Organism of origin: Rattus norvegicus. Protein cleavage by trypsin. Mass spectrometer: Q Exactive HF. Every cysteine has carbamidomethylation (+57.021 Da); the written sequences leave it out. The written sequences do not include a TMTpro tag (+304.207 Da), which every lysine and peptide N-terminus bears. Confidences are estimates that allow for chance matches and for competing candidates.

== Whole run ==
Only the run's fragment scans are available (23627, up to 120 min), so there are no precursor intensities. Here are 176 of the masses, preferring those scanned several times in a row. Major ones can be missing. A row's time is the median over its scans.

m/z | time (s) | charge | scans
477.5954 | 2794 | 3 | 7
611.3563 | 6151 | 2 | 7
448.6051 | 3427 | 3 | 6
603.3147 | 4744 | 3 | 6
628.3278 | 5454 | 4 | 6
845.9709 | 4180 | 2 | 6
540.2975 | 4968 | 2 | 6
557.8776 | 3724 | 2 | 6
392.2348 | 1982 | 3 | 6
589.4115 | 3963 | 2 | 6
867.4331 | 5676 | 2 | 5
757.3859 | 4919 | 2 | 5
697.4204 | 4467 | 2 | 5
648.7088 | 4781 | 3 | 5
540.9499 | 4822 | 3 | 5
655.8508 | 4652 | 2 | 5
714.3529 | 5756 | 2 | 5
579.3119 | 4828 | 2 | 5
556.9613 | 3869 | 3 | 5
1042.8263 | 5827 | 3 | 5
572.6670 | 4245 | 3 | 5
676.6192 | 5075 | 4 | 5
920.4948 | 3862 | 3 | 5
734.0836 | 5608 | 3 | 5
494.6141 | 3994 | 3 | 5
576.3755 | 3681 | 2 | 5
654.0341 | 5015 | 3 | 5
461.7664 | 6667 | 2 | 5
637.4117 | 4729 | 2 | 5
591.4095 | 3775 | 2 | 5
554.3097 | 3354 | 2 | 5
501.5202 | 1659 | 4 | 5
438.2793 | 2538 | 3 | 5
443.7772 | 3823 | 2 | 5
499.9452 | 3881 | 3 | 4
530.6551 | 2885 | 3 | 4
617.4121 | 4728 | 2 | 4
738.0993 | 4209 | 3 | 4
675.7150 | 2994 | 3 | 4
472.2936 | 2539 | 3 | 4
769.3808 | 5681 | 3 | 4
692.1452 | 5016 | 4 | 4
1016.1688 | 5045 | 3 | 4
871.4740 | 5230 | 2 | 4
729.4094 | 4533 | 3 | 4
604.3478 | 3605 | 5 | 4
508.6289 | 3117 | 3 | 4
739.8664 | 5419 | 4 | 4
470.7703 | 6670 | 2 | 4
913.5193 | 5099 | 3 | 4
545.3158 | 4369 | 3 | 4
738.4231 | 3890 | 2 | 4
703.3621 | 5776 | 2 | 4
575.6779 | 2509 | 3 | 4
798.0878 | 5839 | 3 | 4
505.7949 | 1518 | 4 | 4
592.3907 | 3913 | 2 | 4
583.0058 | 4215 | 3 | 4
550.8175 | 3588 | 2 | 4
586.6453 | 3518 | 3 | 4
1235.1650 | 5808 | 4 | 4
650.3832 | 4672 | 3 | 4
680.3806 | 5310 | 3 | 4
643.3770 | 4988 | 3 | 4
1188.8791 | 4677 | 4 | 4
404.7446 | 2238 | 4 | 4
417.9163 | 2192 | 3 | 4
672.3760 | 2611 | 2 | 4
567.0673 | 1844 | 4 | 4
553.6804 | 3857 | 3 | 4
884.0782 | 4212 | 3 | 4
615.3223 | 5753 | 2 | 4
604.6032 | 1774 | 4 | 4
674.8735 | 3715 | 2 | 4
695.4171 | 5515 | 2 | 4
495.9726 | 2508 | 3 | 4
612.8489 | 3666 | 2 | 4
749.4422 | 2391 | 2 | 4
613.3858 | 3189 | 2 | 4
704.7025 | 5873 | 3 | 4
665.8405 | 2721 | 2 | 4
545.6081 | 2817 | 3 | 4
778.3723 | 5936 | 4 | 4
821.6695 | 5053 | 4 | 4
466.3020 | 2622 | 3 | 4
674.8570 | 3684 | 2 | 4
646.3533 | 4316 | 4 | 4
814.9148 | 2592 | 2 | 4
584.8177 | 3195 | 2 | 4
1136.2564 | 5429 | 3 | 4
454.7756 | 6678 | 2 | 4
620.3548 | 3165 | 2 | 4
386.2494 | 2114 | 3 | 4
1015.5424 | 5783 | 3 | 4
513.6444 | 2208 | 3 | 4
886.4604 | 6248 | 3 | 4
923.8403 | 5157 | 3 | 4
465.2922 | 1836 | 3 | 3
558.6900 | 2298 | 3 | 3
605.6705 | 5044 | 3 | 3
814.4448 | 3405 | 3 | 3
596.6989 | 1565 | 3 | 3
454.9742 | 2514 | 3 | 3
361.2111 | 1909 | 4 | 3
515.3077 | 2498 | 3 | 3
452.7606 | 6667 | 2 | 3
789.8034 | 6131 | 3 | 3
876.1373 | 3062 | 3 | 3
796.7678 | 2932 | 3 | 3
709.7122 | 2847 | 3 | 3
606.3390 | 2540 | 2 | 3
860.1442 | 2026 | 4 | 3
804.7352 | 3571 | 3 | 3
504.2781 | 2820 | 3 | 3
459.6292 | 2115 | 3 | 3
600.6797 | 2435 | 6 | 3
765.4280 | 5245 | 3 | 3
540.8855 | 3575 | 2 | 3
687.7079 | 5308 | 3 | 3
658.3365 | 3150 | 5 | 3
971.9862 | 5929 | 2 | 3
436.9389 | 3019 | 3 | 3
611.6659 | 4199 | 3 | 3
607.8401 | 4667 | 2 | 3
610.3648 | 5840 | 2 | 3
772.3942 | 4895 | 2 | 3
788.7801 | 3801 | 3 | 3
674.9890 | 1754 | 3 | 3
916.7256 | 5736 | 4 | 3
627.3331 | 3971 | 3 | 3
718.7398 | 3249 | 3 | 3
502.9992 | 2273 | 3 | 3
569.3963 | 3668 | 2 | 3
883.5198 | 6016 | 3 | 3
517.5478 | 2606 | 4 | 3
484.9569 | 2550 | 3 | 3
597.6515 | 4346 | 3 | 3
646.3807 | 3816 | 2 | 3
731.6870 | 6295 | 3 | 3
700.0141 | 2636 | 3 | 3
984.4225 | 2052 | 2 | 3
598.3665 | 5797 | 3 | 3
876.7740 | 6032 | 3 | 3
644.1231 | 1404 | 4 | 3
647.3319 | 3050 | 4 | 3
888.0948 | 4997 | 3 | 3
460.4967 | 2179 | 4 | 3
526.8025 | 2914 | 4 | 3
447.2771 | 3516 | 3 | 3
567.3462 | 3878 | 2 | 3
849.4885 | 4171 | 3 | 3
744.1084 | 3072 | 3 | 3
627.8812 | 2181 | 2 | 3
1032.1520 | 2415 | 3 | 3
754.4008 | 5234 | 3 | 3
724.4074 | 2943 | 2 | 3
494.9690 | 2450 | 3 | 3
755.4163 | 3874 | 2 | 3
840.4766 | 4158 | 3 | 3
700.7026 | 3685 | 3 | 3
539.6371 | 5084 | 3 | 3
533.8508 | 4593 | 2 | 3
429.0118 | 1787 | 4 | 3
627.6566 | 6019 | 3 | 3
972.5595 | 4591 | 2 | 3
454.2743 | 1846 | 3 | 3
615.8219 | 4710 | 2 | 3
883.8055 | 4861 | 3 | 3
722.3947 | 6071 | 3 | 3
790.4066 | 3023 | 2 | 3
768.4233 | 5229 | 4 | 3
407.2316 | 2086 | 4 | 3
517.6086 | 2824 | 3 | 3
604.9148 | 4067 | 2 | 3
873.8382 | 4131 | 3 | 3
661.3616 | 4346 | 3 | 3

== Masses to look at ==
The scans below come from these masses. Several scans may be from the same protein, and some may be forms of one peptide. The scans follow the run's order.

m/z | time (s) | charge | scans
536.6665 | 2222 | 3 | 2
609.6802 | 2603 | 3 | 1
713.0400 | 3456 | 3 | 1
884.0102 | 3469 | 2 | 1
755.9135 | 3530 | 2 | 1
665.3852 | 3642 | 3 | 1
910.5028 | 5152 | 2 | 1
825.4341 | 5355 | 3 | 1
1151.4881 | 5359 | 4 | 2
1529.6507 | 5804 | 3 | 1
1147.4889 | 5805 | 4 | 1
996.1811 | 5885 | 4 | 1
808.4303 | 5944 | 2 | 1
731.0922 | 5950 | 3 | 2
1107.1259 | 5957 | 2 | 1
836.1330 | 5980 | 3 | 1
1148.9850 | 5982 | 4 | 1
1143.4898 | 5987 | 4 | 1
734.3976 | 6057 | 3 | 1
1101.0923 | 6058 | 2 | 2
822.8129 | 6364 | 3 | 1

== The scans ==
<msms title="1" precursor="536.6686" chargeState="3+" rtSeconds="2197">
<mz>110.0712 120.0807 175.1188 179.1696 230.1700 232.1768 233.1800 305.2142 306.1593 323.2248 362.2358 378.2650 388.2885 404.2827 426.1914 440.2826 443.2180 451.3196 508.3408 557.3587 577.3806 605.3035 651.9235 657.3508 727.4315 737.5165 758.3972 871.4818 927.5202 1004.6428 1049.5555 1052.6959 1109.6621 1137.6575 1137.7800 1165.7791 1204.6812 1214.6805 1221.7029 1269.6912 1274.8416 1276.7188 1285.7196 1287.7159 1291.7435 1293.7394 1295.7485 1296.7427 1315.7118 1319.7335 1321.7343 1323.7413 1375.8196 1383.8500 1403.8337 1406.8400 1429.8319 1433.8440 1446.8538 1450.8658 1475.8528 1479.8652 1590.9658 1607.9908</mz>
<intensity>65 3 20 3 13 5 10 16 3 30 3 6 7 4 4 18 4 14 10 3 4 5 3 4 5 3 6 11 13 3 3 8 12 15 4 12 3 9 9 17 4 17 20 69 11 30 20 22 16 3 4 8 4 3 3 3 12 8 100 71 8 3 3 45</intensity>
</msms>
Peak annotations:
m/z 110.0712: imm. H
m/z 1607.9908: prec
m/z 175.1188: y1
m/z 305.2142: tag ion
m/z 1165.7791: b5
m/z 871.4818: y7
m/z 1052.6959: b4
m/z 758.3972: y6
m/z 657.3508: y5
m/z 426.1914: y3-NH3
m/z 443.2180: y3
m/z 1137.7800: a5
m/z 651.9235: b6++
m/z 737.5165: b1
m/z 306.1593: y2
Best match: KLTTLHMR - 99%
From: Leucine-rich repeat transmembrane neuronal protein 1 (Lrrtm1, D4A6D8)

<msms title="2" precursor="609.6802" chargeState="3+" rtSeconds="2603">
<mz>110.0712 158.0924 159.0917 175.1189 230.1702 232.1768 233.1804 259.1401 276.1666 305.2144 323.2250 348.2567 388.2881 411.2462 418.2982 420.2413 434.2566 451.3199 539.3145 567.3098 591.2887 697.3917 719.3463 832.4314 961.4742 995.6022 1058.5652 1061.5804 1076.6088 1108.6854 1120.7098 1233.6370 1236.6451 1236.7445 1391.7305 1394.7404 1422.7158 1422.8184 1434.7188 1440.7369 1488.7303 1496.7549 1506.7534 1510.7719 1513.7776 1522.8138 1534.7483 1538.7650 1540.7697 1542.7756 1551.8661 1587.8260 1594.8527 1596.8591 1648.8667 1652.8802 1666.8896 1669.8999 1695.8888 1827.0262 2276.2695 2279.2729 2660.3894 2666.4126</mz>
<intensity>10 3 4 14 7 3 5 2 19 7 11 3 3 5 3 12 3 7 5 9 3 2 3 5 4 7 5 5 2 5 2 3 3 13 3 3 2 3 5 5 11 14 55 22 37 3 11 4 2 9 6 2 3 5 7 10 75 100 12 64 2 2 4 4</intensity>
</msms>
Peak annotations:
m/z 1827.0262: prec
m/z 276.1666: y2
m/z 175.1189: y1
m/z 1236.7445: b5
m/z 305.2144: tag ion
m/z 995.6022: b3
m/z 1551.8661: b7
m/z 1108.6854: b4
m/z 832.4314: y6
m/z 961.4742: y7
m/z 159.0917: imm. W
m/z 1422.8184: b6
m/z 719.3463: y5
m/z 591.2887: y4
m/z 434.2566: b1
m/z 158.0924: y1-NH3
m/z 259.1401: y2-NH3
m/z 697.3917: y8++
Best match: EKEIQWETR - 90%
From: Oxysterol-binding protein (Osbpl9, A0A8I6ANM6)

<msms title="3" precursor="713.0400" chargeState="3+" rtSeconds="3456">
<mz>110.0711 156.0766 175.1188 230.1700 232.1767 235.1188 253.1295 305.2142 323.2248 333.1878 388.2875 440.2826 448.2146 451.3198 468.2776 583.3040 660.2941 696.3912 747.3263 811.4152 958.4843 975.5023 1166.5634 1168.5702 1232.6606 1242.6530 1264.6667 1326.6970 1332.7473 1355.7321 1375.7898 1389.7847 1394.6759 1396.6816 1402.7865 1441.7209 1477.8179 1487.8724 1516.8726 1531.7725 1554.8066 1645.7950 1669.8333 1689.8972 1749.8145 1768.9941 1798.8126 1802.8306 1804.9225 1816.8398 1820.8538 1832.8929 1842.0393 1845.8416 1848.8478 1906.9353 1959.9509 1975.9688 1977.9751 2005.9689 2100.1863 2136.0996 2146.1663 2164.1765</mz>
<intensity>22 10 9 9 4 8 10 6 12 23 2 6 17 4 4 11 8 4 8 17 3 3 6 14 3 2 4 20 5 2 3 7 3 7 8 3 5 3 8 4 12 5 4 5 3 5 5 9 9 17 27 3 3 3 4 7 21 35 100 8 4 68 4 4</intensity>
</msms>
Peak annotations:
m/z 333.1878: y3
m/z 1326.6970: y9
m/z 448.2146: y4
m/z 811.4152: b4
m/z 1554.8066: y11
m/z 583.3040: b2
m/z 1804.9225: b10
m/z 175.1188: y1
m/z 660.2941: y6
m/z 747.3263: y7
m/z 305.2142: tag ion
m/z 440.2826: a1
m/z 1689.8972: b9
m/z 1477.8179: b7
m/z 1669.8333: y12
m/z 696.3912: b3
m/z 468.2776: b1
m/z 1441.7209: y10
m/z 958.4843: b5
Best match: YDLDFKSPDDASR - 99%
From: Alpha-enolase (Eno1, P04764)

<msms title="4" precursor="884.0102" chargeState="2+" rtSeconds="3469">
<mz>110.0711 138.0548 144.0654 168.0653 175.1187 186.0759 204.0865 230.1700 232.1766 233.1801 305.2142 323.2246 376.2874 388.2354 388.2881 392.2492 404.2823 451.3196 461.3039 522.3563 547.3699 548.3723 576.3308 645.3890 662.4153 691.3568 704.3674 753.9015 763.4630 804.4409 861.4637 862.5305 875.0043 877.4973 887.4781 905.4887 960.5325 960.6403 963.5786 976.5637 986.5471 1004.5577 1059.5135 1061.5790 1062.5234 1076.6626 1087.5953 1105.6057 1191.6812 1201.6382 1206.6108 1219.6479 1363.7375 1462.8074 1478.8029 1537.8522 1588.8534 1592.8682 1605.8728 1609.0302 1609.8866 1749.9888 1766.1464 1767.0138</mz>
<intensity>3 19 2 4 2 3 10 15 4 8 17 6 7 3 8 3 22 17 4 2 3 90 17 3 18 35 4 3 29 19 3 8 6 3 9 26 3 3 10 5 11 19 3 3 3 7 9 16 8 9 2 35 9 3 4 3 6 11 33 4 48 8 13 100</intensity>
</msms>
Peak annotations:
m/z 1767.0138: prec
m/z 548.3723: y2
m/z 691.3568: b4
m/z 1219.6479: b9
m/z 763.4630: y4
m/z 905.4887: b6
m/z 404.2823: b1
m/z 1004.5577: b7
m/z 804.4409: b5
m/z 662.4153: y3
m/z 451.3196: y1
m/z 305.2142: tag ion
m/z 576.3308: b3
m/z 1105.6057: b8
m/z 986.5471: b7-H2O
m/z 963.5786: y6
m/z 1201.6382: b9-H2O
m/z 887.4781: b6-H2O
m/z 1087.5953: b8-H2O
m/z 1363.7375: y10
m/z 1191.6812: y8
m/z 862.5305: y5
m/z 1076.6626: y7
m/z 376.2874: a1
m/z 875.0043: prec-H2O++
m/z 976.5637: a7
m/z 461.3039: b2
m/z 645.3890: y3-NH3
m/z 877.4973: a6
Best match: VGDDLTVTNPK - 99%
From: Alpha-enolase (Eno1, P04764) (or a close relative)

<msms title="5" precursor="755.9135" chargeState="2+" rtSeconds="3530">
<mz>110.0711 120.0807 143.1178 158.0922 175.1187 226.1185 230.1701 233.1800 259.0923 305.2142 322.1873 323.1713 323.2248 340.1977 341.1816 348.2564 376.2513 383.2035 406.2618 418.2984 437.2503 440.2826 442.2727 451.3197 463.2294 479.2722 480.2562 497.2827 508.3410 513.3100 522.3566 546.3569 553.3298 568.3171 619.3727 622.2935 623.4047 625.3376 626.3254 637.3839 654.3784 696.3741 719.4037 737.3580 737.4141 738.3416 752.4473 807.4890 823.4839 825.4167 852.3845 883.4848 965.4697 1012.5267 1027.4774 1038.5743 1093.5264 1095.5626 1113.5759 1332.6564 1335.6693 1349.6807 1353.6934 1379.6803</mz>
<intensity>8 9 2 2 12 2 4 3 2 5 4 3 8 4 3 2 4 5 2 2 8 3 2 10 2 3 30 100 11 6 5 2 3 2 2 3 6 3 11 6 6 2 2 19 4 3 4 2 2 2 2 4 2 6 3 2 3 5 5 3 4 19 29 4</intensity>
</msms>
Peak annotations:
m/z 175.1187: y1
m/z 120.0807: imm. F
m/z 305.2142: tag ion
m/z 322.1873: y2
m/z 1093.5264: y9
m/z 622.2935: y5
m/z 418.2984: b1
m/z 546.3569: b2
m/z 158.0922: y1-NH3
m/z 852.3845: y7
m/z 965.4697: y8
Best match: LQITENGEFR - 90%
From: Isoform 4 of Ras/Rap GTPase-activating protein SynGAP (Syngap1, Q9QUH6-4) (or a close relative)

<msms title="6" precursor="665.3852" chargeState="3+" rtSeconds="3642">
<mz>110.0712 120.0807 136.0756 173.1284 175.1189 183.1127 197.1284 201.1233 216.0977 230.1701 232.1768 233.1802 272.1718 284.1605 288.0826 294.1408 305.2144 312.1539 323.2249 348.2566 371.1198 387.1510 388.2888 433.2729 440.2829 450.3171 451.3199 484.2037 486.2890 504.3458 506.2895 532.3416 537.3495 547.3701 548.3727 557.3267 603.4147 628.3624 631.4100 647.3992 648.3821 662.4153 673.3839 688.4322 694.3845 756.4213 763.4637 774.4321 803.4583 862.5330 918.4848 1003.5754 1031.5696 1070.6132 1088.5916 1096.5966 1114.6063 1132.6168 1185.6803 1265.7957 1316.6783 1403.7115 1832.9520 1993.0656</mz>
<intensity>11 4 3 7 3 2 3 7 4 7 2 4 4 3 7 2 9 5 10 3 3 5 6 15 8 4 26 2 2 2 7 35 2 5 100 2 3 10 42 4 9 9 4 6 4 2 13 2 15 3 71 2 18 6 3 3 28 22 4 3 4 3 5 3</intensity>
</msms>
Against scan 4, the neutral mass is about 227.13 Da heavier. The peaks in common include that scan's y1, y2, y3, y4 and y5. Shifted by that mass: that scan's b1 to 631.4100 (b3 here), b2 to 688.4322 (b4 here), b3 to 803.4583 (b5 here), b4 to 918.4848 (b6 here), b5 to 1031.5696 (b7 here).
Peak annotations:
m/z 548.3727: y2
m/z 918.4848: b6
m/z 631.4100: b3
m/z 532.3416: b2
m/z 1114.6063: b8-H2O
m/z 451.3199: y1
m/z 1132.6168: b8
m/z 1031.5696: b7
m/z 433.2729: b1
m/z 803.4583: b5
m/z 763.4637: y4
m/z 662.4153: y3
m/z 305.2144: tag ion
m/z 201.1233: int. TV
m/z 288.0826: int. GDD
m/z 173.1284: int. TV-CO
m/z 688.4322: b4
m/z 387.1510: int. VGDD
m/z 216.0977: int. TN
m/z 862.5330: y5
m/z 603.4147: a3
m/z 183.1127: int. TV-H2O
m/z 504.3458: a2
m/z 1003.5754: a7
Best match: QVVGDDLTVTNPK - 99%
From: Alpha-enolase (Eno1, P04764)

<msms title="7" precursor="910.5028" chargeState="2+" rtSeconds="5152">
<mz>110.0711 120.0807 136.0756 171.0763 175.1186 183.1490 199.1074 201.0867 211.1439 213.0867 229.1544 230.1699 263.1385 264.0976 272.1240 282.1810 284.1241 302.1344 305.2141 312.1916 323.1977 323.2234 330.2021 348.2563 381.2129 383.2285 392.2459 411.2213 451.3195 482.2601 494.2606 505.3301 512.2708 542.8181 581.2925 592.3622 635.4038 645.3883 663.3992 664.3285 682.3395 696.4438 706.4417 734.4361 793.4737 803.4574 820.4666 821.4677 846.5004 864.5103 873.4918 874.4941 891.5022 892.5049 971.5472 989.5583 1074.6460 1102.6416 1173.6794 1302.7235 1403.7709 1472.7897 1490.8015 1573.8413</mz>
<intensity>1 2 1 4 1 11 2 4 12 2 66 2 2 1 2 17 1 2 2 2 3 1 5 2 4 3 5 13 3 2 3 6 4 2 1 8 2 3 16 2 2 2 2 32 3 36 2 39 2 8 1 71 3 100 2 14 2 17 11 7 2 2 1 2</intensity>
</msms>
Peak annotations:
m/z 892.5049: b7
m/z 874.4941: b7-H2O
m/z 229.1544: y2
m/z 821.4677: b6
m/z 803.4574: b6-H2O
m/z 734.4361: b5
m/z 1102.6416: b9
m/z 282.1810: int. APL
m/z 663.3992: b4
m/z 989.5583: b8
m/z 411.2213: int. PLAE
m/z 211.1439: y2-H2O
m/z 1173.6794: b10
m/z 592.3622: b3
m/z 864.5103: a7
m/z 1302.7235: b11
m/z 505.3301: b2
m/z 330.2021: y3
m/z 392.2459: b1
m/z 201.0867: int. AE
m/z 512.2708: int. PLAET
m/z 645.3883: b4-H2O
m/z 793.4737: a6
m/z 971.5472: b8-H2O
m/z 1573.8413: b14-H2O
m/z 1472.7897: b13-H2O
m/z 1403.7709: b12
m/z 305.2141: tag ion
m/z 302.1344: int. AET
m/z 635.4038: a4
m/z 706.4417: a5
m/z 1074.6460: a9
m/z 312.1916: y3-H2O
m/z 199.1074: int. TP
m/z 284.1241: int. AET-H2O
m/z 1490.8015: b13
Best match: SLSAASAPLAETSTPL - 99%
From: ProSAAS (Pcsk1n, Q9QXU9)

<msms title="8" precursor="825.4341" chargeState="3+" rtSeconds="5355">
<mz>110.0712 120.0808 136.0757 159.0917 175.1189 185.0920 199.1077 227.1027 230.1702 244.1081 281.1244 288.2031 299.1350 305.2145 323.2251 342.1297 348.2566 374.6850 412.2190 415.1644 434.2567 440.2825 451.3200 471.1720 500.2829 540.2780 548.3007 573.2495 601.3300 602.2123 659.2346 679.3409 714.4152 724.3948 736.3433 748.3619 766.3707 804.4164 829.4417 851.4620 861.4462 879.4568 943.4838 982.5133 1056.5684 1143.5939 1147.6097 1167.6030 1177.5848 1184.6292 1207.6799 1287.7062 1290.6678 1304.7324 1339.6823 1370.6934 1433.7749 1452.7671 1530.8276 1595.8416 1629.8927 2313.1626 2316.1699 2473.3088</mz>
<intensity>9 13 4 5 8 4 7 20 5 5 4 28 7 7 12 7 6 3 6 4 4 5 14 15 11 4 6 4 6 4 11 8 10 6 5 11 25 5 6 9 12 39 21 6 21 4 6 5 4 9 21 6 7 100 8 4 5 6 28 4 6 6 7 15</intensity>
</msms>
Peak annotations:
m/z 879.4568: b5
m/z 288.2031: y2
m/z 766.3707: b4
m/z 1056.5684: y9
m/z 943.4838: y8
m/z 861.4462: b5-H2O
m/z 748.3619: b4-H2O
m/z 500.2829: y4
m/z 714.4152: y6
m/z 851.4620: a5
m/z 1184.6292: y10
m/z 175.1189: y1
m/z 679.3409: b3
m/z 299.1350: int. PSN
m/z 1290.6678: b9
m/z 305.2145: tag ion
m/z 412.2190: int. LPSN
m/z 548.3007: b2
m/z 601.3300: y5
m/z 829.4417: y7
m/z 1167.6030: y10-NH3
m/z 1595.8416: y14
m/z 1177.5848: b8
m/z 434.2567: b1
m/z 281.1244: int. PSN-H2O
m/z 540.2780: int. PSNLQ
Best match: ENMSLPSNLQLNDLTPDIR - 99%
From: Transmembrane protein 25 (Tmem25, A0A8L2Q9Y5)

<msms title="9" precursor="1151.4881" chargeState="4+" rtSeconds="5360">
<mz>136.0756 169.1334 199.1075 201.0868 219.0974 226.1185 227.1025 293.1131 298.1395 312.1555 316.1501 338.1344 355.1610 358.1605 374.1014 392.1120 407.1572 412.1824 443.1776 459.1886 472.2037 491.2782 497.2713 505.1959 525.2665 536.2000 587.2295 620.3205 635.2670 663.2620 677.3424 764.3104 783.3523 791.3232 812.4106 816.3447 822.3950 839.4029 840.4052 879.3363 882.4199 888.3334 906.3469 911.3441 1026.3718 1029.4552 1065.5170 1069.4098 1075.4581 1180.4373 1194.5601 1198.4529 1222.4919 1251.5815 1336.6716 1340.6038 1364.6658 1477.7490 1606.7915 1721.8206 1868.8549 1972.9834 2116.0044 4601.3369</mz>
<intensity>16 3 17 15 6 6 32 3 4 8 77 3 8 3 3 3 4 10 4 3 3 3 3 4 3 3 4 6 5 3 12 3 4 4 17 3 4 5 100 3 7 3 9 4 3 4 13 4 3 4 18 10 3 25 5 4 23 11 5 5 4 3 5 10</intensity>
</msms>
Peak annotations:
m/z 840.4052: b5
m/z 316.1501: y3
m/z 227.1025: int. EP
m/z 1251.5815: b9
m/z 1364.6658: b10
m/z 1194.5601: b8
m/z 199.1075: int. EP-CO
m/z 812.4106: a5
m/z 136.0756: imm. Y
m/z 201.0868: y2-H2O
m/z 1065.5170: b7
m/z 677.3424: b4
m/z 1477.7490: b11
m/z 412.1824: int. PQEG
m/z 355.1610: int. PQE
m/z 312.1555: int. PVD
m/z 226.1185: int. PQ
m/z 620.3205: b3
m/z 219.0974: y2
m/z 1336.6716: a10
m/z 1721.8206: b13
m/z 635.2670: int. PSSEAY
m/z 2116.0044: b17-CH4SO
m/z 1606.7915: b12
m/z 443.1776: int. PSEE
m/z 505.1959: int. LEDM(ox)
m/z 298.1395: y3-H2O
m/z 822.3950: b5-H2O
m/z 1868.8549: b14
m/z 407.1572: int. YQD
m/z 525.2665: int. PQEGI
m/z 491.2782: b2
m/z 358.1605: int. LED
m/z 459.1886: int. DM(ox)PV
m/z 374.1014: int. EDM(ox)-H2O
m/z 293.1131: int. YE
m/z 663.2620: int. PSEEGY
m/z 472.2037: int. PSSEA
m/z 392.1120: int. EDM(ox)
m/z 536.2000: int. QDYE
Best match: GEEGYPQEGILEDM(ox)PVDPSSEAYEM(ox)PSEEGYQDYEPEA - 90%
From: Alpha-synuclein (Snca, P37377)

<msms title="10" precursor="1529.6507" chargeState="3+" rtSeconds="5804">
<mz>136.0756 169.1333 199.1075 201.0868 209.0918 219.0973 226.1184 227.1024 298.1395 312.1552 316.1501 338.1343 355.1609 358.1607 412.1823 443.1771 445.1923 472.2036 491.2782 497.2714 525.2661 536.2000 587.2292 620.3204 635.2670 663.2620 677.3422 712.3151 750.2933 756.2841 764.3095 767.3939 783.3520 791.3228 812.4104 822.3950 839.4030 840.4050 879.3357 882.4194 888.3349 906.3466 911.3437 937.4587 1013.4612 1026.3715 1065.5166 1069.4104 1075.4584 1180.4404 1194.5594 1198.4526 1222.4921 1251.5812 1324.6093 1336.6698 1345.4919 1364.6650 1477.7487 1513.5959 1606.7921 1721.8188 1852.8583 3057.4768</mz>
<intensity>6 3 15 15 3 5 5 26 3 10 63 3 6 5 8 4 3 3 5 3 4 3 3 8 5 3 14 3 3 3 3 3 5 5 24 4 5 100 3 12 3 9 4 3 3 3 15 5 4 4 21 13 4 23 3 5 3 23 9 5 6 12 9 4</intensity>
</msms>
Against scan 9, the neutral mass is about 15.99 Da lighter. The peaks in common include scan 9's b8, b9, b10, b11, b12, b13, y2 and y3. Shifted by that mass: scan 9's b14 to 1852.8583.
Peak annotations:
m/z 840.4050: b5
m/z 316.1501: y3
m/z 227.1024: int. EP
m/z 812.4104: a5
m/z 1251.5812: b9
m/z 1364.6650: b10
m/z 1194.5594: b8
m/z 199.1075: int. EP-CO
m/z 1065.5166: b7
m/z 201.0868: y2-H2O
m/z 677.3422: b4
m/z 1721.8188: b13
m/z 312.1552: int. PVD
m/z 1477.7487: b11
m/z 1852.8583: b14
m/z 620.3204: b3
m/z 412.1823: int. PQEG
m/z 355.1609: int. PQE
m/z 136.0756: imm. Y
m/z 1606.7921: b12
m/z 219.0973: y2
m/z 1336.6698: a10
m/z 1513.5959: y13
m/z 635.2670: int. PSSEAY
m/z 358.1607: int. LED
m/z 491.2782: b2
m/z 226.1184: int. PQ
m/z 822.3950: b5-H2O
m/z 443.1771: int. PSEE
m/z 525.2661: int. PQEGI
m/z 298.1395: y3-H2O
m/z 663.2620: int. PSEEGY
m/z 536.2000: int. QDYE
m/z 472.2036: int. PSSEA
m/z 937.4587: b6
m/z 445.1923: y4
m/z 209.0918: int. EP-H2O
Best match: GEEGYPQEGILEDMPVDPSSEAYEM(ox)PSEEGYQDYEPEA - 85%
From: Alpha-synuclein (Snca, P37377)

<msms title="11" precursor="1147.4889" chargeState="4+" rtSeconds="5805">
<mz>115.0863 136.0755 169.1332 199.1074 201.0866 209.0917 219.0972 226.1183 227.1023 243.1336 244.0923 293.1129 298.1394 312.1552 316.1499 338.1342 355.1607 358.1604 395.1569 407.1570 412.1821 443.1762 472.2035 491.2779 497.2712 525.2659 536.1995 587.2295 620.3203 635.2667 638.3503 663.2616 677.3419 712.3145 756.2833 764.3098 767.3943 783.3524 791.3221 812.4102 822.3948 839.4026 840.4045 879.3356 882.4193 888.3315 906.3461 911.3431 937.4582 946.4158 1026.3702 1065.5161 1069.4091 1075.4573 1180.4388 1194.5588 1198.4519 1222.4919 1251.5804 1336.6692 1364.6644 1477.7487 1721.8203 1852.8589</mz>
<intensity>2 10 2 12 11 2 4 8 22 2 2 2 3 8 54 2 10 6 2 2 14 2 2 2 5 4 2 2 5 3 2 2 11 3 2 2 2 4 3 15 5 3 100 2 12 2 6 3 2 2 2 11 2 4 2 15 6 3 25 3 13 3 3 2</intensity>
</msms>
The same neutral mass as scan 10, in a different charge state and at about the same time. Recurring here: scan 10's b8, b9, b10, b11, b13, b14, y2 and y3.
Peak annotations:
m/z 840.4045: b5
m/z 316.1499: y3
m/z 1251.5804: b9
m/z 227.1023: int. EP
m/z 812.4102: a5
m/z 1194.5588: b8
m/z 412.1821: int. PQEG
m/z 1364.6644: b10
m/z 199.1074: int. EP-CO
m/z 677.3419: b4
m/z 201.0866: y2-H2O
m/z 1065.5161: b7
m/z 355.1607: int. PQE
m/z 136.0755: imm. Y
m/z 226.1183: int. PQ
m/z 312.1552: int. PVD
m/z 358.1604: int. LED
m/z 620.3203: b3
m/z 822.3948: b5-H2O
m/z 219.0972: y2
m/z 525.2659: int. PQEGI
m/z 1477.7487: b11
m/z 635.2667: int. PSSEAY
m/z 1721.8203: b13
m/z 1336.6692: a10
m/z 298.1394: y3-H2O
m/z 491.2779: b2
m/z 937.4582: b6
m/z 1852.8589: b14
m/z 472.2035: int. PSSEA
m/z 407.1570: int. YQD
m/z 443.1762: int. PSEE
m/z 638.3503: int. PQEGIL
m/z 536.1995: int. QDYE
m/z 209.0917: int. EP-H2O
m/z 243.1336: int. LE
m/z 663.2616: int. PSEEGY
m/z 293.1129: int. YE
m/z 244.0923: int. QD
Best match: GEEGYPQEGILEDMPVDPSSEAYEM(ox)PSEEGYQDYEPEA - 80% / GEEGYPQEGILEDM(ox)PVDPSSEAYEMPSEEGYQDYEPEA - 5%
From: Alpha-synuclein (Snca, P37377)

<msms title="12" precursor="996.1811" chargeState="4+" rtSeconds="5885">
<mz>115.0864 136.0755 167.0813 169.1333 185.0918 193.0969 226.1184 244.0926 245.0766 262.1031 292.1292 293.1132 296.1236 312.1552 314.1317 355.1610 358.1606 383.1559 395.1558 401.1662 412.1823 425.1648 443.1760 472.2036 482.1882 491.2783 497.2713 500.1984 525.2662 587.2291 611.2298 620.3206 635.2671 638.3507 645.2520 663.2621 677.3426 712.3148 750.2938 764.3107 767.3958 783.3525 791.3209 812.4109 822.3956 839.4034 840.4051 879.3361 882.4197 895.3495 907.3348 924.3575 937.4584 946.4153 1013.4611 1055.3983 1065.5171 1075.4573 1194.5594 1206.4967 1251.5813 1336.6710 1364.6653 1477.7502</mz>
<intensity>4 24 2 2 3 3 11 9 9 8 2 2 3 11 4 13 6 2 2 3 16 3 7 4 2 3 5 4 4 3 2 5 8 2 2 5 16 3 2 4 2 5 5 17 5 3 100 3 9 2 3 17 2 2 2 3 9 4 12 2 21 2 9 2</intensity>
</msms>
Against scan 10, the neutral mass is about 605.23 Da lighter. Shared peaks include scan 10's b4, b5, b6, b7, b8, b9, b10 and b11.
Peak annotations:
m/z 840.4051: b5
m/z 136.0755: imm. Y
m/z 1251.5813: b9
m/z 924.3575: y8
m/z 812.4109: a5
m/z 412.1823: int. PQEG
m/z 677.3426: b4
m/z 355.1610: int. PQE
m/z 1194.5594: b8
m/z 226.1184: int. PQ
m/z 312.1552: int. PVD
m/z 244.0926: y2-H2O
m/z 1364.6653: b10
m/z 1065.5171: b7
m/z 245.0766: y2-NH3
m/z 262.1031: y2
m/z 635.2671: int. PSSEAY
m/z 443.1760: int. PSEE
m/z 358.1606: int. LED
m/z 822.3956: b5-H2O
m/z 663.2621: int. PSEEGY
m/z 620.3206: b3
m/z 525.2662: int. PQEGI
m/z 314.1317: int. PSE
m/z 472.2036: int. PSSEA
m/z 500.1984: int. PSEEG
m/z 1055.3983: y9
m/z 296.1236: int. PSE-H2O
m/z 185.0918: int. PS
m/z 401.1662: int. PSSE
m/z 491.2783: b2
m/z 425.1648: y3
m/z 907.3348: y8-NH3
m/z 292.1292: int. YQ
m/z 937.4584: b6
m/z 638.3507: int. PQEGIL
m/z 482.1882: y4
m/z 293.1132: int. YE
m/z 1336.6710: a10
m/z 167.0813: int. PS-H2O
m/z 1477.7502: b11
m/z 611.2298: y5
Best match: GEEGYPQEGILEDMPVDPSSEAYEMPSEEGYQD - 99%
From: Alpha-synuclein (Snca, P37377)

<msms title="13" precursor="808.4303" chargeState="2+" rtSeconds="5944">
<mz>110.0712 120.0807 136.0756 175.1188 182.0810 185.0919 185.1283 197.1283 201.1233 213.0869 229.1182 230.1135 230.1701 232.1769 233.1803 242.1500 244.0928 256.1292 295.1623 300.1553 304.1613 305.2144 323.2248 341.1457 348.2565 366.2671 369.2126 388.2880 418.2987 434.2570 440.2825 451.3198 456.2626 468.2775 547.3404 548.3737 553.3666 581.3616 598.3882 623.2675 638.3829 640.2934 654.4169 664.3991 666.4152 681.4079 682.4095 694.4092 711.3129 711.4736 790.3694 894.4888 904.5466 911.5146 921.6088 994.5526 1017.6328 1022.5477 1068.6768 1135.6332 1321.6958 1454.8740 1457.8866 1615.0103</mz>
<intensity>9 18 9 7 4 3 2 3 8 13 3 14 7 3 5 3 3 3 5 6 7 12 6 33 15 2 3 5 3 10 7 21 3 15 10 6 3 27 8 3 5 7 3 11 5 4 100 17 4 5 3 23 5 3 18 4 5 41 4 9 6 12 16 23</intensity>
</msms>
Peak annotations:
m/z 682.4095: b3
m/z 1022.5477: b6
m/z 341.1457: int. PDQ
m/z 581.3616: b2
m/z 894.4888: b5
m/z 468.2775: b1
m/z 305.2144: tag ion
m/z 664.3991: b3-H2O
m/z 1135.6332: b7
m/z 136.0756: imm. Y
m/z 640.2934: int. PDQLAD
m/z 440.2825: a1
m/z 300.1553: int. LAD
m/z 1321.6958: b9
m/z 295.1623: y2
m/z 994.5526: a6
m/z 182.0810: y1
m/z 553.3666: a2
m/z 654.4169: a3
Best match: YITPDQLADLY - 99%
From: Alpha-enolase (Eno1, P04764)

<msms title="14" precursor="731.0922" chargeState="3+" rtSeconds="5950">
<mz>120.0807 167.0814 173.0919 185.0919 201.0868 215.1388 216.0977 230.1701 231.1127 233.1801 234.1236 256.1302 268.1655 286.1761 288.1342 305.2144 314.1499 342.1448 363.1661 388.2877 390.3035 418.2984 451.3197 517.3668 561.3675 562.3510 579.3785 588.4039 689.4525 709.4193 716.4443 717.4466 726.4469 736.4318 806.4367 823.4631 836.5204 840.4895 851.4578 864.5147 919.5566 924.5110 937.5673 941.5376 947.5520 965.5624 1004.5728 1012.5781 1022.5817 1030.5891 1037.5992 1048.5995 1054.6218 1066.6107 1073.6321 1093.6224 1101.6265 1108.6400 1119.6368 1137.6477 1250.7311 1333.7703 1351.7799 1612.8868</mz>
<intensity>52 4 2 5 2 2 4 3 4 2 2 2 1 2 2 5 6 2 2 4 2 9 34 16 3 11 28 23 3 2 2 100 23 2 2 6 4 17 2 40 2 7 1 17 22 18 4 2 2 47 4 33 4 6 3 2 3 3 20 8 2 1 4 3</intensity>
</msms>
Peak annotations:
m/z 717.4466: b4
m/z 120.0807: imm. F
m/z 864.5147: b5
m/z 451.3197: y1
m/z 1048.5995: b7-H2O
m/z 579.3785: y2
m/z 726.4469: y3
m/z 588.4039: b3
m/z 947.5520: b6-H2O
m/z 1119.6368: b8-H2O
m/z 965.5624: b6
m/z 840.4895: y4
m/z 941.5376: y5
m/z 517.3668: b2
m/z 562.3510: y2-NH3
m/z 418.2984: b1
m/z 1137.6477: b8
m/z 924.5110: y5-NH3
m/z 1066.6107: b7
m/z 823.4631: y4-NH3
m/z 305.2144: tag ion
m/z 1054.6218: y6
m/z 1037.5992: y6-NH3
m/z 836.5204: a5
m/z 216.0977: int. TN
m/z 1351.7799: b10
m/z 561.3675: y2-H2O
m/z 689.4525: a4
m/z 1612.8868: b12
m/z 1108.6400: y7-NH3
m/z 1250.7311: b9
m/z 215.1388: int. LT
m/z 201.0868: int. AE
m/z 363.1661: int. TNF
m/z 173.0919: int. TA
m/z 286.1761: int. TAL
m/z 390.3035: a1
m/z 709.4193: y3-NH3
m/z 937.5673: a6
m/z 1333.7703: b10-H2O
m/z 268.1655: int. TAL-H2O
Best match: LVAEFTTALTNFQK - 99%
From: Syntaxin-7 (Stx7, O70257)

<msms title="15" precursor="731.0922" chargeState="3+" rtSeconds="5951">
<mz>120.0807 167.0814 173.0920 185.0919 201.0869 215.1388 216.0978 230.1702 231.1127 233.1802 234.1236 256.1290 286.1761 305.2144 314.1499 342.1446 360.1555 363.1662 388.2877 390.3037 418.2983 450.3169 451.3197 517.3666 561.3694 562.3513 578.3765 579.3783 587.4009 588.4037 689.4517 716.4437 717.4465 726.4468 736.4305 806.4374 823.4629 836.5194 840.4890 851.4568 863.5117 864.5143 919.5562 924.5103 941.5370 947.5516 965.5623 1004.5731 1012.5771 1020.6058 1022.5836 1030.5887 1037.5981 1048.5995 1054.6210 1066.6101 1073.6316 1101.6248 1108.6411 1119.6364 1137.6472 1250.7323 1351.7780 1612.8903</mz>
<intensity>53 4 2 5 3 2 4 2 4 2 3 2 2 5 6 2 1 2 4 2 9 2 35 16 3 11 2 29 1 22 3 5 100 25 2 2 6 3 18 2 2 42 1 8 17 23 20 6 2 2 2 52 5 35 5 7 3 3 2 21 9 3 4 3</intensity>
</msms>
Same precursor as scan 14 and at about the same time. Recurring here: that scan's b10, b12, y1, y2, y3, y4, y5 and y6.
Peak annotations:
m/z 717.4465: b4
m/z 120.0807: imm. F
m/z 864.5143: b5
m/z 451.3197: y1
m/z 1048.5995: b7-H2O
m/z 579.3783: y2
m/z 726.4468: y3
m/z 947.5516: b6-H2O
m/z 588.4037: b3
m/z 1119.6364: b8-H2O
m/z 965.5623: b6
m/z 840.4890: y4
m/z 941.5370: y5
m/z 517.3666: b2
m/z 562.3513: y2-NH3
m/z 1137.6472: b8
m/z 418.2983: b1
m/z 924.5103: y5-NH3
m/z 1066.6101: b7
m/z 823.4629: y4-NH3
m/z 1037.5981: y6-NH3
m/z 305.2144: tag ion
m/z 1054.6210: y6
m/z 216.0978: int. TN
m/z 1351.7780: b10
m/z 561.3694: y2-H2O
m/z 836.5194: a5
m/z 1250.7323: b9
m/z 689.4517: a4
m/z 201.0869: int. AE
m/z 1612.8903: b12
m/z 215.1388: int. LT
m/z 363.1662: int. TNF
m/z 1108.6411: y7-NH3
m/z 173.0920: int. TA
m/z 390.3037: a1
m/z 286.1761: int. TAL
Best match: LVAEFTTALTNFQK - 99%
From: Syntaxin-7 (Stx7, O70257)

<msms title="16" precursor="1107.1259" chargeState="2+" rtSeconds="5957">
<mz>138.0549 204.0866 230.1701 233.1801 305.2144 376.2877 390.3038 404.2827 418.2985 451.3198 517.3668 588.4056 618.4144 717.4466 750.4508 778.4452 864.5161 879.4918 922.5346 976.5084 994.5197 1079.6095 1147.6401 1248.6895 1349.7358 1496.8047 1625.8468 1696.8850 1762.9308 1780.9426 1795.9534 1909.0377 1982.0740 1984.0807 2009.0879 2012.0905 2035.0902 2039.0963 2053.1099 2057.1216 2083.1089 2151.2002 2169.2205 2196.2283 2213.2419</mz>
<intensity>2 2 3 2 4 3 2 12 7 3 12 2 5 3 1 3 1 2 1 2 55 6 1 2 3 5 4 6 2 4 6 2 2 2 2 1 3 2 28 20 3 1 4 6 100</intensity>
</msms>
Peak annotations: no assignments
Best match: unknown

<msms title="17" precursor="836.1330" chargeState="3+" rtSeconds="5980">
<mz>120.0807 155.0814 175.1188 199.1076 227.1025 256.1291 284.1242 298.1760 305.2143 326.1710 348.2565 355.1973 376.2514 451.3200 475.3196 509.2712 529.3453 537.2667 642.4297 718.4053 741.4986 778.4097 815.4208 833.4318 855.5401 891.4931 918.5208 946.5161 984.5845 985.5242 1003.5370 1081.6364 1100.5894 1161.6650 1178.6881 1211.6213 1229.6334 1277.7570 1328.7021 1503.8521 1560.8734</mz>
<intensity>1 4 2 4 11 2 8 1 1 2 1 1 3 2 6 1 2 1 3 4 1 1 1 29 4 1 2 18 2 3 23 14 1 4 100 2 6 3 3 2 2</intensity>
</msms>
Peak annotations:
m/z 1178.6881: y11
m/z 833.4318: b5
m/z 1003.5370: b7
m/z 946.5161: b6
m/z 1081.6364: y10
m/z 227.1025: int. PE
m/z 284.1242: int. GPE
m/z 1229.6334: b9
m/z 475.3196: b2
m/z 155.0814: int. GP
m/z 855.5401: y8
m/z 199.1076: int. PE-CO
m/z 1161.6650: y11-NH3
m/z 718.4053: b4
m/z 376.2514: b1
m/z 642.4297: y6
m/z 985.5242: b7-H2O
m/z 1277.7570: y12
m/z 1328.7021: b10
m/z 326.1710: int. PEV
m/z 529.3453: y5
m/z 918.5208: a6
m/z 984.5845: y9
m/z 1503.8521: y14
m/z 1560.8734: y15
m/z 1211.6213: b9-H2O
m/z 175.1188: y1
m/z 348.2565: a1
m/z 741.4986: y7
m/z 1100.5894: b8
m/z 305.2143: tag ion
m/z 537.2667: int. PPENV
m/z 815.4208: b5-H2O
Best match: AVDQDLGPEVPPENVLGALLR - 99%
From: ProSAAS (Pcsk1n, Q9QXU9)

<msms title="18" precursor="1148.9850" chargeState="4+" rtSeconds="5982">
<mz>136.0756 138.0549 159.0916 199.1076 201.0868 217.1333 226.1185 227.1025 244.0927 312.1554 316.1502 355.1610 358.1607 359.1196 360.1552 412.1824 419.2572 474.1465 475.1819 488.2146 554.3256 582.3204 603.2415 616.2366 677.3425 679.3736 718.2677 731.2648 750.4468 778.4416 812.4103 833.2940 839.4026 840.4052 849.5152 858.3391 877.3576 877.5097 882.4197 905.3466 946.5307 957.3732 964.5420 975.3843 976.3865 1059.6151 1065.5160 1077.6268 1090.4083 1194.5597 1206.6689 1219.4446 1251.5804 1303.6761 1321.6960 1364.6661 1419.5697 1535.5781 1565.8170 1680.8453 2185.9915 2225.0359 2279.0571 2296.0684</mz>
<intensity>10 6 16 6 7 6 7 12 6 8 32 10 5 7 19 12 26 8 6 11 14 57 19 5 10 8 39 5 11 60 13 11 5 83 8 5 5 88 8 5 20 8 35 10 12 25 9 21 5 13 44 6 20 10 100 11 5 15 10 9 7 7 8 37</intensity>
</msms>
Peak annotations:
m/z 840.4052: b5
m/z 316.1502: y3
m/z 1251.5804: b9
m/z 1535.5781: y13
m/z 812.4103: a5
m/z 1194.5597: b8
m/z 1364.6661: b10
m/z 136.0756: imm. Y
m/z 677.3425: b4
m/z 1065.5160: b7
m/z 201.0868: y2-H2O
Best match: GEEGYPQEGILEDMPVDPSSEAYEMPSEEGYQDYEPEA + a sodium ion in place of a proton (+21.982 Da) (site open) - 40%
From: Alpha-synuclein (Snca, P37377), if the peptide is right

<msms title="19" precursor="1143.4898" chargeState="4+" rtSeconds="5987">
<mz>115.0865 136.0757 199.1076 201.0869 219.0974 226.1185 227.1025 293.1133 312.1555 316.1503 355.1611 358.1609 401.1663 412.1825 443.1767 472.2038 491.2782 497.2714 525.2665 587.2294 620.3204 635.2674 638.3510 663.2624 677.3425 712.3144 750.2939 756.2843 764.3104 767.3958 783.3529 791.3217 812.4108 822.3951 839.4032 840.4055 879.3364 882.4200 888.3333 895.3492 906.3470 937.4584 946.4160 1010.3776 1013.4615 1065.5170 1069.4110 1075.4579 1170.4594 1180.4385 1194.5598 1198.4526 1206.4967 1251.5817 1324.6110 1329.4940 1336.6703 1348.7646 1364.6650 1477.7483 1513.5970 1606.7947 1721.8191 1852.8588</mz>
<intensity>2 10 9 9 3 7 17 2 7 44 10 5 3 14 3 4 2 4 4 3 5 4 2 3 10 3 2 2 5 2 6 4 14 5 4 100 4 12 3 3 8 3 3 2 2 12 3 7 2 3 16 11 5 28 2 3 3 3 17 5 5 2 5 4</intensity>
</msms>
Relative to scan 10, the neutral mass is about 16.00 Da lighter. Shared peaks include scan 10's b10, b11, b12, b13, b14, y2, y3 and y13.
Peak annotations:
m/z 840.4055: b5
m/z 316.1503: y3
m/z 1251.5817: b9
m/z 1364.6650: b10
m/z 227.1025: int. EP
m/z 1194.5598: b8
m/z 812.4108: a5
m/z 412.1825: int. PQEG
m/z 1065.5170: b7
m/z 136.0757: imm. Y
m/z 355.1611: int. PQE
m/z 677.3425: b4
m/z 199.1076: int. EP-CO
m/z 201.0869: y2-H2O
m/z 312.1555: int. PVD
m/z 226.1185: int. PQ
m/z 358.1609: int. LED
m/z 1721.8191: b13
m/z 822.3951: b5-H2O
m/z 620.3204: b3
m/z 1513.5970: y13
m/z 1477.7483: b11
m/z 635.2674: int. PSSEAY
m/z 1852.8588: b14
m/z 525.2665: int. PQEGI
m/z 472.2038: int. PSSEA
m/z 219.0974: y2
m/z 1336.6703: a10
m/z 443.1767: int. PSEE
m/z 663.2624: int. PSEEGY
m/z 401.1663: int. PSSE
m/z 937.4584: b6
m/z 293.1133: int. YE
m/z 491.2782: b2
m/z 1606.7947: b12
m/z 638.3510: int. PQEGIL
Best match: GEEGYPQEGILEDMPVDPSSEAYEMPSEEGYQDYEPEA - 90%
From: Alpha-synuclein (Snca, P37377)

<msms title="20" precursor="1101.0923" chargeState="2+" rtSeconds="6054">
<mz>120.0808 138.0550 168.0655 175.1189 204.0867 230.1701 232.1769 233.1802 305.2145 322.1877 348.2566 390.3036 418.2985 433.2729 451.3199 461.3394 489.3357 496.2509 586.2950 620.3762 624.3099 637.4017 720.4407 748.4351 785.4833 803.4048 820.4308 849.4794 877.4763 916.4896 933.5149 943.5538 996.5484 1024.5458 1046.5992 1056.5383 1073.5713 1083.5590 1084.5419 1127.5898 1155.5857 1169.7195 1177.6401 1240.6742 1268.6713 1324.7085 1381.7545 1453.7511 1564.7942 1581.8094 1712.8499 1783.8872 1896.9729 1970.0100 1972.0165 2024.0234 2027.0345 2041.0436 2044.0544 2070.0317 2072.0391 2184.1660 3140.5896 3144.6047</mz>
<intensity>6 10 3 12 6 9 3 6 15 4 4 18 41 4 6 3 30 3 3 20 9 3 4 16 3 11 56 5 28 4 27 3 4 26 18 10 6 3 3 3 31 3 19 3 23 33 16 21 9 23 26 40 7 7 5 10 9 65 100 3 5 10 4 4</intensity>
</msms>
Peak annotations:
m/z 820.4308: y8
m/z 418.2985: b1
m/z 1783.8872: y16
m/z 1324.7085: y12
m/z 1155.5857: b7
m/z 489.3357: b2
m/z 877.4763: b5
m/z 933.5149: y9
m/z 1024.5458: b6
m/z 1712.8499: y15
m/z 1268.6713: b8
m/z 1581.8094: y14
m/z 1453.7511: y13
m/z 620.3762: b3
m/z 1177.6401: y11
m/z 390.3036: a1
m/z 1046.5992: y10
m/z 748.4351: b4
m/z 1381.7545: b9
m/z 305.2145: tag ion
m/z 175.1189: y1
m/z 803.4048: y8-NH3
m/z 624.3099: y6
m/z 1564.7942: y14-NH3
m/z 120.0808: imm. F
m/z 849.4794: a5
m/z 720.4407: a4
m/z 996.5484: a6
m/z 916.4896: y9-NH3
m/z 322.1877: y2
m/z 496.2509: y4
m/z 1127.5898: a7
m/z 461.3394: a2
m/z 1240.6742: a8
Best match: LAMQEFMILPVGASSFR - 99%
From: Alpha-enolase (Eno1, P04764)

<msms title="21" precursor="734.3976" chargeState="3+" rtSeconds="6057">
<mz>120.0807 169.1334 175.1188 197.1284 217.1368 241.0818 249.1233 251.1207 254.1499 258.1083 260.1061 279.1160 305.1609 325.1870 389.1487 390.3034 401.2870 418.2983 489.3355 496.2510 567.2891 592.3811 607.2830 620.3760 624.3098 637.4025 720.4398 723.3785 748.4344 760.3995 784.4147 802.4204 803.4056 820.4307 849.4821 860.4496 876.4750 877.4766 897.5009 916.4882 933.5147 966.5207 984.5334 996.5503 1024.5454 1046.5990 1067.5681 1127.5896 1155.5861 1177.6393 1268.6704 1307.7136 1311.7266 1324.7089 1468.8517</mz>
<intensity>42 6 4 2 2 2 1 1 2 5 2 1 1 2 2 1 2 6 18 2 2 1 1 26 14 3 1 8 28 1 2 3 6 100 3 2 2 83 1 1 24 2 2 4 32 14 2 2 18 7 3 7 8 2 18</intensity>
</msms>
The same neutral mass as scan 20, in a different charge state and at about the same time. The peaks in common include that scan's y1, y4, y6, y8, y9, y10, y11 and y12.
Peak annotations:
m/z 820.4307: y8
m/z 877.4766: b5
m/z 120.0807: imm. F
m/z 1024.5454: b6
m/z 748.4344: b4
m/z 620.3760: b3
m/z 933.5147: y9
m/z 489.3355: b2
m/z 1155.5861: b7
m/z 1046.5990: y10
m/z 624.3098: y6
m/z 723.3785: y7
m/z 1177.6393: y11
m/z 169.1334: int. PV-CO
m/z 803.4056: y8-NH3
m/z 418.2983: b1
m/z 258.1083: int. QE
m/z 175.1188: y1
m/z 996.5503: a6
m/z 849.4821: a5
m/z 802.4204: y8-H2O
m/z 1268.6704: b8
m/z 1324.7089: y12
m/z 197.1284: int. PV
m/z 1127.5896: a7
m/z 860.4496: b5-NH3
m/z 254.1499: int. PVG
m/z 496.2510: y4
m/z 325.1870: int. PVGA
m/z 567.2891: y5
m/z 389.1487: int. MQE
m/z 260.1061: int. MQ
m/z 279.1160: int. FM
m/z 916.4882: y9-NH3
m/z 251.1207: int. FM-CO
m/z 607.2830: y6-NH3
m/z 305.1609: y2-NH3
m/z 720.4398: a4
m/z 592.3811: a3
m/z 390.3034: a1
Best match: LAMQEFMILPVGASSFR - 99%
From: Alpha-enolase (Eno1, P04764)

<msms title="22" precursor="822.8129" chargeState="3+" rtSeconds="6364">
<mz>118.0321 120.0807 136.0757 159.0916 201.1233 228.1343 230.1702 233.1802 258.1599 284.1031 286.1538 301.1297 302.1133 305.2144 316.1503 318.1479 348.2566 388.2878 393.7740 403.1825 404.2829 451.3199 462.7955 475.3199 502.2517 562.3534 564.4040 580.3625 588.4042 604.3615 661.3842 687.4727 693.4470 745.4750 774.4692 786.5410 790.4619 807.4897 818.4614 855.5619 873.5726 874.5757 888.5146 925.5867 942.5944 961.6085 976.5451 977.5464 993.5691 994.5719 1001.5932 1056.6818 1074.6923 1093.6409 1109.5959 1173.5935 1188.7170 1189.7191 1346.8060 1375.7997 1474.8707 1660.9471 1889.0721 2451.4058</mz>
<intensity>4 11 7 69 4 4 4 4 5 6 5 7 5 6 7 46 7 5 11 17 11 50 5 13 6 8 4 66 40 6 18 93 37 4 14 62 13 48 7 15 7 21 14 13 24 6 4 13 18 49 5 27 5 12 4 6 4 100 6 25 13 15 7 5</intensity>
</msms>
Peak annotations:
m/z 687.4727: b4
m/z 159.0916: imm. W
m/z 580.3625: y2
m/z 786.5410: b5
m/z 451.3199: y1
m/z 807.4897: y4
m/z 588.4042: b3
m/z 693.4470: y3
m/z 942.5944: b7-H2O
m/z 993.5691: y5
m/z 403.1825: int. SSLD
m/z 855.5619: b6-H2O
m/z 790.4619: y4-NH3
m/z 475.3199: b2
m/z 404.2829: b1
m/z 562.3534: y2-H2O
m/z 873.5726: b6
m/z 316.1503: int. SLD
m/z 301.1297: int. WN
m/z 305.2144: tag ion
m/z 286.1538: int. WV
m/z 302.1133: int. DW
m/z 258.1599: int. WV-CO
m/z 976.5451: y5-NH3
m/z 1188.7170: b9
m/z 228.1343: int. NL
m/z 201.1233: int. SL
Best match: VAIVVSSLDWVWNLEK - 99%
From: Leucine-rich repeat transmembrane neuronal protein 1 (Lrrtm1, D4A6D8)

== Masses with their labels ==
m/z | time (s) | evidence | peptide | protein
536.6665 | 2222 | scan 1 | KLTTLHMR | Lrrtm1
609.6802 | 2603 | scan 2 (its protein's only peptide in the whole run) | EKEIQWETR | Osbpl9 (rests on one peptide)
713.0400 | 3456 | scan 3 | YDLDFKSPDDASR | Eno1
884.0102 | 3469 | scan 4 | VGDDLTVTNPK | Eno1 (or a close relative)
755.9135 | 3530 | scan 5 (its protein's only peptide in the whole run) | LQITENGEFR | Syngap1 (or a close relative) (rests on one peptide)
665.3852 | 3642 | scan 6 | QVVGDDLTVTNPK | Eno1
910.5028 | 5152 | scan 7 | SLSAASAPLAETSTPL | Pcsk1n
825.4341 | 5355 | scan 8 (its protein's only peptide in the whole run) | ENMSLPSNLQLNDLTPDIR | Tmem25 (rests on one peptide)
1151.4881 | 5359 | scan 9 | GEEGYPQEGILEDM(ox)PVDPSSEAYEM(ox)PSEEGYQDYEPEA | Snca
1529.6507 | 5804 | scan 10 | GEEGYPQEGILEDMPVDPSSEAYEM(ox)PSEEGYQDYEPEA | Snca
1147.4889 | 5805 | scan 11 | GEEGYPQEGILEDMPVDPSSEAYEM(ox)PSEEGYQDYEPEA (site uncertain) | Snca
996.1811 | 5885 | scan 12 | GEEGYPQEGILEDMPVDPSSEAYEMPSEEGYQD | Snca
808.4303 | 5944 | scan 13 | YITPDQLADLY | Eno1
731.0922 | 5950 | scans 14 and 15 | LVAEFTTALTNFQK | Stx7
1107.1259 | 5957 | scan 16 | unassigned | -
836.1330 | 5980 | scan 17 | AVDQDLGPEVPPENVLGALLR | Pcsk1n
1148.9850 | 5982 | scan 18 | GEEGYPQEGILEDMPVDPSSEAYEMPSEEGYQDYEPEA + a sodium ion in place of a proton (+21.982 Da) (site open) (only a guess) | Snca, if the peptide is right
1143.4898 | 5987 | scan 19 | GEEGYPQEGILEDMPVDPSSEAYEMPSEEGYQDYEPEA | Snca
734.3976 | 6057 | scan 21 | LAMQEFMILPVGASSFR | Eno1
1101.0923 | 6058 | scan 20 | LAMQEFMILPVGASSFR | Eno1
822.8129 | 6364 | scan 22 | VAIVVSSLDWVWNLEK | Lrrtm1

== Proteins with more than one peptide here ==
- Scans 1 and 22: 2 peptides of Leucine-rich repeat transmembrane neuronal protein 1 (Lrrtm1, D4A6D8). These scans cover residues 162-169 and 245-260 of its 523 residues.
- Scans 3, 4, 6, 13, 20 and 21: 5 peptides of Alpha-enolase (Eno1, P04764). These scans cover residues 163-179, 257-280 and 314-326 of its 434 residues. 1 of the peptides could also come from a close relative.
- Scans 7 and 17: 2 peptides of ProSAAS (Pcsk1n, Q9QXU9). These scans cover residues 42-57 and 221-241 of its 260 residues.
- Scans 9, 10, 11, 12 and 19: 2 peptides of Alpha-synuclein (Snca, P37377). These scans cover residues 103-140 of its 140 residues. Scan 18 may belong here too.